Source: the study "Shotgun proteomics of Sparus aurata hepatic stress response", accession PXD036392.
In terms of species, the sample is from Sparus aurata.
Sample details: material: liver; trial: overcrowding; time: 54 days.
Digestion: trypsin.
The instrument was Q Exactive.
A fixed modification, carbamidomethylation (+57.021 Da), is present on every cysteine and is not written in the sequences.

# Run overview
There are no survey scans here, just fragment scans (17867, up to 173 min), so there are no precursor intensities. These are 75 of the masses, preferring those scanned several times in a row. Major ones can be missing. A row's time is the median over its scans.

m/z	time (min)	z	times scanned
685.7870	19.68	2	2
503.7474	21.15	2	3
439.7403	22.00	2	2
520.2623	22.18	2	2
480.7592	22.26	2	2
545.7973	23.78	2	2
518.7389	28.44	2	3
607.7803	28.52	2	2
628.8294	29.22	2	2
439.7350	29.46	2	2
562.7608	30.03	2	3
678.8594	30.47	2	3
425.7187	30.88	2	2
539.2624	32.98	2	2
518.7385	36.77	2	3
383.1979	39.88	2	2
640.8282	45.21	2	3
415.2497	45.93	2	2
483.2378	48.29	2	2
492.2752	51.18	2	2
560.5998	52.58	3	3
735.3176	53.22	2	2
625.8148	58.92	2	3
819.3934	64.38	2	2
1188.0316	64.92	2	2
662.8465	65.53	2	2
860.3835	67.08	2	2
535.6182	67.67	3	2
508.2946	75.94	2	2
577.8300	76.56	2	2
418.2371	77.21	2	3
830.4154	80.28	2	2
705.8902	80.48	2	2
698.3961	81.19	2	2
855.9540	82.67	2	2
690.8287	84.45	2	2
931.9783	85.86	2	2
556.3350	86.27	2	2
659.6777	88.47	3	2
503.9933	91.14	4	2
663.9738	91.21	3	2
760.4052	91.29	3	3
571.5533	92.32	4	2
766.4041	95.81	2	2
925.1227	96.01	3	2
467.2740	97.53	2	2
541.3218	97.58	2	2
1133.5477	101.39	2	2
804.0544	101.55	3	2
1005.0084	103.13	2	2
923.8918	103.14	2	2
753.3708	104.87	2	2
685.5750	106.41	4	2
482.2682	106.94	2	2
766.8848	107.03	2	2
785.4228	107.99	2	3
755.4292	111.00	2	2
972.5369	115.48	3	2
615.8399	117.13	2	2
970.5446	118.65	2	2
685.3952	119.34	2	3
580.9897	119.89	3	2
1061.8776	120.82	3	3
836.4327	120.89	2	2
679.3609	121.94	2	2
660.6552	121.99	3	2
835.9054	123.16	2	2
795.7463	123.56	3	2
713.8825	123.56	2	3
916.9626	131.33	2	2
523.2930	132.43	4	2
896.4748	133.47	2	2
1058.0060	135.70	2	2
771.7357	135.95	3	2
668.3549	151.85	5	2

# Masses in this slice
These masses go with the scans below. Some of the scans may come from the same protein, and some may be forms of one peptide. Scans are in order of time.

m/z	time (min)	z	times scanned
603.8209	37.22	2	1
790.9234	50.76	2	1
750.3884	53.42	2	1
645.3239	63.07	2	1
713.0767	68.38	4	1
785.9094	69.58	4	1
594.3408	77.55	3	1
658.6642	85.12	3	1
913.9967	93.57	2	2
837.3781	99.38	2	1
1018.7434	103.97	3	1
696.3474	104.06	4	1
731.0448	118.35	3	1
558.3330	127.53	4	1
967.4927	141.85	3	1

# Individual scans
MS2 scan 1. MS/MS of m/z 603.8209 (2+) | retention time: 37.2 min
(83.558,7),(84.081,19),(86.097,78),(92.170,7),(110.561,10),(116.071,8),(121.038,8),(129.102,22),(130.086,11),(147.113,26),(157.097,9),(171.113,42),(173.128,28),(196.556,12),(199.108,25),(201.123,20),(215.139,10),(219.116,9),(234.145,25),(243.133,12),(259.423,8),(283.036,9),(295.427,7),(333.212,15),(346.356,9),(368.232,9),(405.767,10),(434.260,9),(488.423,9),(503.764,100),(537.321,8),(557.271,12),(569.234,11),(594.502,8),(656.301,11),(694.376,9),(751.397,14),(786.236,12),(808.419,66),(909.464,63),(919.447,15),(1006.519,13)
Fragment ions: 503.76 is y10^2+ | 86.10 is immonium L/I | 808.42 is y8 | 909.46 is y9 | 171.11 is int PT-CO | 173.13 is a2 | 147.11 is y1 | 199.11 is int PT | 234.15 is y2 | 129.10 is y1-H2O | 201.12 is b2 | 84.08 is immonium K-NH3 | 333.21 is y3 | 751.40 is y7 | 1006.52 is y10 | 130.09 is y1-NH3 | 694.38 is y6 | 434.26 is y4
Candidate: ISPTGGPYTVSK
Reliability: 99%
From: Dehydrogenase/reductase 9 (DHRS9, A0A671UUN0)

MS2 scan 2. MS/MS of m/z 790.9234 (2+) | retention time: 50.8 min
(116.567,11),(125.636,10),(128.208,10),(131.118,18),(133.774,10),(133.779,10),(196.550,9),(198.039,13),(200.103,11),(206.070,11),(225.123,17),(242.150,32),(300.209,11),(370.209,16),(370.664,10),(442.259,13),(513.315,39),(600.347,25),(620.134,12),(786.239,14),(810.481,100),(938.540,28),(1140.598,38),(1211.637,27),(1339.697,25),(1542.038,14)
Fragment ions: 810.48 is y7 | 513.32 is y4 | 1140.60 is y10 | 242.15 is b2 | 938.54 is y8 | 1211.64 is y11 | 600.35 is y5 | 1339.70 is y12 | 225.12 is b2-NH3 | 370.21 is b3 | 200.10 is int QA
Candidate: IQQASDQPLSPQLR
Reliability: 99%
From: long-chain-fatty-acid--CoA ligase (LOC115579707, A0A671Y3E7)

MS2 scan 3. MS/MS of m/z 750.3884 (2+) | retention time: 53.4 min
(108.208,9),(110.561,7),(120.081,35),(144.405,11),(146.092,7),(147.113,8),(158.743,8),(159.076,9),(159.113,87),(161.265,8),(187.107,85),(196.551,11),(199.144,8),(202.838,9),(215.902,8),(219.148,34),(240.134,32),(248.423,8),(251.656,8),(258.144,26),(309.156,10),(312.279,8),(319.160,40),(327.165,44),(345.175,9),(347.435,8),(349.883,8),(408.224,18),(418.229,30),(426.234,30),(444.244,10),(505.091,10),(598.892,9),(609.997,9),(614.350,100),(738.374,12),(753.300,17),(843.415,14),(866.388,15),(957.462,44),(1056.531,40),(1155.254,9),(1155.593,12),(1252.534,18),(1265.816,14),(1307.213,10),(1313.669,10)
Fragment ions: 614.35 is y6 | 159.11 is a2 | 187.11 is b2 | 327.17 is b4-H2O | 957.46 is y9 | 1056.53 is y10 | 319.16 is y3 | 240.13 is b3-H2O | 418.23 is y4 | 426.23 is b5-H2O | 258.14 is b3 | 843.42 is y8 | 1155.59 is y11 | 444.24 is b5 | 1313.67 is y13 | 345.18 is b4 | 159.08 is int AS | 147.11 is y1 | 199.14 is int VV
Candidate: SVASVVNNDPVVGDK
Reliability: 99%
From: Alpha-1,4 glucan phosphorylase (PYGL, A0A671WEA0)

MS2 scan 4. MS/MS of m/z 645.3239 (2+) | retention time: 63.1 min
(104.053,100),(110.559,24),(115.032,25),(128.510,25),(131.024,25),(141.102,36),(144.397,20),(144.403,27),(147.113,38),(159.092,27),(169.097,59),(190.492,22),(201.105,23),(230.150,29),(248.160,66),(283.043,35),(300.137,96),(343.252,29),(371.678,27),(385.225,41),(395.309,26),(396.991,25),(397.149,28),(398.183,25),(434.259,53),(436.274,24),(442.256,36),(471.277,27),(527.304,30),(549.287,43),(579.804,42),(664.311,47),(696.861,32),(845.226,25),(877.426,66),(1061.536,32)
Fragment ions: 104.05 is immonium M | 300.14 is b3 | 248.16 is y2 | 877.43 is y8 | 169.10 is int PA | 434.26 is y4 | 664.31 is y6 | 549.29 is y5 | 579.80 is y11^2+ | 147.11 is y1 | 141.10 is int PA-CO | 1061.54 is y10 | 230.15 is y2-H2O | 201.11 is a2
Candidate: MPAINVN(+0.98)DSVTK
Reliability: 98%
From: adenosylhomocysteinase (AHCY, A0A671UQ44)

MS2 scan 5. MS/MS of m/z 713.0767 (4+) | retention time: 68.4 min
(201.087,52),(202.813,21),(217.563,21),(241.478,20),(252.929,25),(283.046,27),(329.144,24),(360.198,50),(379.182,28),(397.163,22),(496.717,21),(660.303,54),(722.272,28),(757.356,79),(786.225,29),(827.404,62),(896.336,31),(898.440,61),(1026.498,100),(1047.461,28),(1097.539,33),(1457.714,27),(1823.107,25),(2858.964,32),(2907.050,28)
Fragment ions: 757.36 is y8 | 660.30 is y7 | 360.20 is y3 | 896.34 is b8 | 379.18 is y8^2+ | 722.27 is b6
Candidate: GRYDDDSSFAQLNAHLSSQPGGADANR
Reliability: 60%
From: Glucose-6-phosphate 1-dehydrogenase (G6PD, A0A671XWC8), if the peptide is right

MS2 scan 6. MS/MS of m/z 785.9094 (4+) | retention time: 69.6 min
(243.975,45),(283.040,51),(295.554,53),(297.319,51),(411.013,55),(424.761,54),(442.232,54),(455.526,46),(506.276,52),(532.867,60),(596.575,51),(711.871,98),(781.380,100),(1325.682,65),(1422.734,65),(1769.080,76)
Fragment ions: 781.38 is b10 | 711.87 is y14^2+ | 1325.68 is y13 | 1422.73 is y14
Candidate: AAGPSPAASAPPPPPPAAAAAPPAAPGSSYPTHLK
Reliability: 60%
From: Acetyltransferase component of pyruvate dehydrogenase complex (DLAT, A0A671VAA6), if the peptide is right

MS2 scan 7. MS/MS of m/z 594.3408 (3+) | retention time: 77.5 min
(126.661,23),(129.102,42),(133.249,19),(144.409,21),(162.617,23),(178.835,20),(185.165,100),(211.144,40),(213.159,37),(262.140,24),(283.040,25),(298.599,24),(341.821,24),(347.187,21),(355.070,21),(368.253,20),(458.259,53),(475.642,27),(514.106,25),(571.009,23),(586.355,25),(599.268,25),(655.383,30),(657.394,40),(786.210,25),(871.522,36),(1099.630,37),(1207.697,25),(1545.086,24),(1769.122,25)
Fragment ions: 185.17 is a2 | 458.26 is y4 | 129.10 is y1-H2O | 211.14 is int PI | 657.39 is y6 | 1099.63 is y10 | 213.16 is b2 | 871.52 is y8 | 655.38 is y12^2+ | 586.36 is y5 | 262.14 is y2
Candidate: LVDGSPIEVTLAKPVDK
Reliability: 99%
From: APOBEC1 complementation factor (A1CF, A0A671WUU6)

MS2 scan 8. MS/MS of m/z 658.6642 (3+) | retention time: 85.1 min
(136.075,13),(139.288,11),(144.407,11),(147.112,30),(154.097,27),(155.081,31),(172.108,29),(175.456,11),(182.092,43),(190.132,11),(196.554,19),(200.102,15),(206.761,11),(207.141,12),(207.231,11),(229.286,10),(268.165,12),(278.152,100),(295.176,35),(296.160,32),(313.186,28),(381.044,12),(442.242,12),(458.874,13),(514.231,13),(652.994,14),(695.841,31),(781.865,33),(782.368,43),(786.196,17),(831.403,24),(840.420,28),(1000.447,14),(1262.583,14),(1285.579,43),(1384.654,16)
Fragment ions: 278.15 is y2 | 182.09 is b2-H2O | 782.37 is y14^2+ isotope | 295.18 is b3-H2O | 781.87 is y14^2+ | 296.16 is b3-NH3 | 695.84 is y12^2+ | 155.08 is int PG | 147.11 is y1 | 172.11 is a2 | 313.19 is b3 | 831.40 is y15^2+ | 200.10 is b2 | 514.23 is int PGMLD
Candidate: QALVGDINTDRPGMLDMK
Reliability: 90%
From: Acyl-CoA binding domain containing 7 (ACBD7, A0A671UQK5)

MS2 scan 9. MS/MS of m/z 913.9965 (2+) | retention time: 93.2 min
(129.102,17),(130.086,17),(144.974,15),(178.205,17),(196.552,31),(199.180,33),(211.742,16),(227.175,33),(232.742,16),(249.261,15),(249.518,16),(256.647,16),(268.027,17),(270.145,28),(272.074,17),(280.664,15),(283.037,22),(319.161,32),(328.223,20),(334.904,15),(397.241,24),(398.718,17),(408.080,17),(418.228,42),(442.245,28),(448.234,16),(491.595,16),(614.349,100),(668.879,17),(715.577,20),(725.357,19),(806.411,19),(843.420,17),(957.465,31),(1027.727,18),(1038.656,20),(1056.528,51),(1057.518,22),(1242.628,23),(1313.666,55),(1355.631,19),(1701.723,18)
Against scan 3, the neutral mass is about 327.22 Da heavier. The peaks in common include that scan's y3, y4, y6, y8, y9, y10 and y13.
Fragment ions: 614.35 is y6 | 1313.67 is y13 | 1056.53 is y10 | 418.23 is y4 | 199.18 is a2 | 227.18 is b2 | 319.16 is y3 | 957.47 is y9 | 397.24 is b4-H2O | 1242.63 is y12 | 328.22 is b3 | 843.42 is y8 | 129.10 is y1-H2O | 130.09 is y1-NH3
Candidate: LITSVASVVNNDPVVGDK
Reliability: 99%
From: Alpha-1,4 glucan phosphorylase (PYGL, A0A671WEA0)

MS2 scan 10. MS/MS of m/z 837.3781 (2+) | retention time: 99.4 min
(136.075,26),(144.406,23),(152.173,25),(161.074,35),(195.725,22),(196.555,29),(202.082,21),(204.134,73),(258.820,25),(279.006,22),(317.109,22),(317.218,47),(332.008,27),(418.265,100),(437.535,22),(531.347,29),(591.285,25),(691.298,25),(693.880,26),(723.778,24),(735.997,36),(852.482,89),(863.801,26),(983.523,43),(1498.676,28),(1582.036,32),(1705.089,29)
Fragment ions: 418.27 is y4 | 852.48 is y8 | 204.13 is y2 | 317.22 is y3 | 983.52 is y9 | 161.07 is a2 | 531.35 is y5 | 136.08 is immonium Y | 317.11 is int SND | 202.08 is int SN
Candidate: GMSNDDAMSAYITLGK
Reliability: 90%
From: Acyl-CoA binding domain containing 7 (ACBD7, A0A671UQK5)

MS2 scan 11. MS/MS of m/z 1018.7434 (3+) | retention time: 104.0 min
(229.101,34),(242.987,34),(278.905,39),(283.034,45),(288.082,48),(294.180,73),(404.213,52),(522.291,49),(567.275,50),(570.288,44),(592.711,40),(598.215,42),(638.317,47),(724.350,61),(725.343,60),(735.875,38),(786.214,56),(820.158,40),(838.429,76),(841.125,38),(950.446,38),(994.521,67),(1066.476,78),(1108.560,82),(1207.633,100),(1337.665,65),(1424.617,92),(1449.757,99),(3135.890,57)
Fragment ions: 1424.62 is y12 | 294.18 is y2 | 724.35 is y6 | 522.29 is y4 | 288.08 is b3
Candidate: DGDSWGSAANDGSGDTHPDFPEDSDIDFK
Reliability: 60%
From: Peptidyl-prolyl cis-trans isomerase D (PPID, A0A671VPQ7), if the peptide is right

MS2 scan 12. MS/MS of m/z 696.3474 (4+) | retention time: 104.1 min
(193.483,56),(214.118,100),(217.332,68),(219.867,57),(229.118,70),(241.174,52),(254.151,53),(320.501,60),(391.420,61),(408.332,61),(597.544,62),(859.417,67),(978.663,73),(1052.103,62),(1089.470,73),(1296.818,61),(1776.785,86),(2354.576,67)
Fragment ions: 214.12 is b2 | 1089.47 is y9 | 859.42 is y7
Candidate: NVQTVWDRLPQEVKDDYGTEYVK
Reliability: 60%
From: Dehydrogenase/reductase 9 (DHRS9, A0A671UUN0), if the peptide is right

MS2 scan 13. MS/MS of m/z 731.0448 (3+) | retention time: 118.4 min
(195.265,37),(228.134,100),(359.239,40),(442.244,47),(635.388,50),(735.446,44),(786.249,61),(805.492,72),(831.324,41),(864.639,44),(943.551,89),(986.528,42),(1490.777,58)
Fragment ions: 228.13 is b2 | 805.49 is y7 | 1490.78 is y13 | 635.39 is y5 | 359.24 is y3
Candidate: VQSAVSESFDQAHAVLYALR
Reliability: 90%
From: glutathione transferase (gstt2, A0A671U3S8)

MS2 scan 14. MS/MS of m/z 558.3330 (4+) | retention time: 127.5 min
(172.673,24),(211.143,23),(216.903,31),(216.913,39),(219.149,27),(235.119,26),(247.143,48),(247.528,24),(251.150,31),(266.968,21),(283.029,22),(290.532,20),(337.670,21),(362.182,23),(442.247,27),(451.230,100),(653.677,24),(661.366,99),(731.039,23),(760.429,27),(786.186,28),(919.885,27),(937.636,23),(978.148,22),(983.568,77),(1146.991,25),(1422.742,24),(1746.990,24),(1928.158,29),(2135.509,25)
Fragment ions: 451.23 is b4 | 661.37 is b6 | 983.57 is y9 | 251.15 is b2 | 760.43 is b7 | 362.18 is b3-H2O
Candidate: HIEAPLVFVIKPHIVGYAVK
Reliability: 90%
From: Thiol methyltransferase 1A (TMT1A, A0A671XVH7)

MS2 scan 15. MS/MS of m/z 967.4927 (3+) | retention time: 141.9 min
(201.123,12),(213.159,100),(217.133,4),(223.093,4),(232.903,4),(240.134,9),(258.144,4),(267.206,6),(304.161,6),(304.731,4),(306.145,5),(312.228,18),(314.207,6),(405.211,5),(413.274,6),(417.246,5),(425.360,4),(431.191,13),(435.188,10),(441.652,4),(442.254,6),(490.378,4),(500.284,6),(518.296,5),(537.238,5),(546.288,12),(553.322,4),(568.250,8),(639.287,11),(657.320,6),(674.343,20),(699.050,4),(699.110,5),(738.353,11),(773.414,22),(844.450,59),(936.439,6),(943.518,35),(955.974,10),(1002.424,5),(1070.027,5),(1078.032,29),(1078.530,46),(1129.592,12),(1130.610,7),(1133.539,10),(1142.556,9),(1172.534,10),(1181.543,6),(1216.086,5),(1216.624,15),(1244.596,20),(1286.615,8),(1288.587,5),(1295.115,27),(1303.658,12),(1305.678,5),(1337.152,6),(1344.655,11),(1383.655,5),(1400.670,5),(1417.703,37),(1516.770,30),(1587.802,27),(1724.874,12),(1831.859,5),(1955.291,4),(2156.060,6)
Fragment ions: 213.16 is b2 | 844.45 is y7 | 1078.53 is y19^2+ isotope | 1417.70 is y12 | 943.52 is y8 | 1516.77 is y13 | 1078.03 is y19^2+ | 1587.80 is y14 | 1295.12 is y23^2+ | 773.41 is y6 | 674.34 is y5 | 1244.60 is y22^2+ | 312.23 is b3 | 1216.62 is y10 | 431.19 is int GFEP | 546.29 is y4 | 1724.87 is y15 | 201.12 is int VT | 1303.66 is y11 | 1129.59 is y9 | 1344.66 is y24^2+ | 639.29 is int PFGEHA | 1133.54 is y20-H2O^2+ | 435.19 is int TGFE | 955.97 is y17^2+ | 1142.56 is y20^2+ | 240.13 is int VTG-H2O | 568.25 is int PFGEH | 314.21 is int LVT | 413.27 is b4 | 304.16 is y2 | 657.32 is b12^2+ | 405.21 is int VTGF | 1216.09 is y21^2+ | 1400.67 is y12-NH3 | 306.15 is int TGF | 417.25 is y3 | 258.14 is int VTG
Candidate: VLVTGFEPFGEHAVNSSWVAVQELER
Reliability: 99%
From: Pyroglutamyl-peptidase I (PGPEP1, A0A671UQP0)

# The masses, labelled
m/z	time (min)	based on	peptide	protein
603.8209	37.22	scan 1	ISPTGGPYTVSK	DHRS9
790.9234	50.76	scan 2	IQQASDQPLSPQLR	long-chain-fatty-acid--CoA ligase (A0A671Y3E7)
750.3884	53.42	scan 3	SVASVVNNDPVVGDK	PYGL
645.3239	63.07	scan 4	MPAINVN(+0.98)DSVTK	AHCY
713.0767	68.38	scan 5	GRYDDDSSFAQLNAHLSSQPGGADANR (uncertain)	G6PD, if the peptide is right
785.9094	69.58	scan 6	AAGPSPAASAPPPPPPAAAAAPPAAPGSSYPTHLK (uncertain)	DLAT, if the peptide is right
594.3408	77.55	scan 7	LVDGSPIEVTLAKPVDK	A1CF
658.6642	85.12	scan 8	QALVGDINTDRPGMLDMK	ACBD7
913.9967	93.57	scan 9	LITSVASVVNNDPVVGDK	PYGL
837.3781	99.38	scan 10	GMSNDDAMSAYITLGK	ACBD7
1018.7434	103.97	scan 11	DGDSWGSAANDGSGDTHPDFPEDSDIDFK (uncertain)	PPID, if the peptide is right
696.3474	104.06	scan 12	NVQTVWDRLPQEVKDDYGTEYVK (uncertain)	DHRS9, if the peptide is right
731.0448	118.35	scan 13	VQSAVSESFDQAHAVLYALR	gstt2
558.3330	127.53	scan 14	HIEAPLVFVIKPHIVGYAVK	TMT1A
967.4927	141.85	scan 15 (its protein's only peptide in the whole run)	VLVTGFEPFGEHAVNSSWVAVQELER	PGPEP1 (rests on one peptide)

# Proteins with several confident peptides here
- Scans 3 and 9: 2 peptides of Alpha-1,4 glucan phosphorylase (PYGL, A0A671WEA0). These scans cover residues 621-638 of its 853 residues.
- Scans 8 and 10: 2 peptides of Acyl-CoA binding domain containing 7 (ACBD7, A0A671UQK5). These scans cover residues 31-48 and 61-76 of its 84 residues.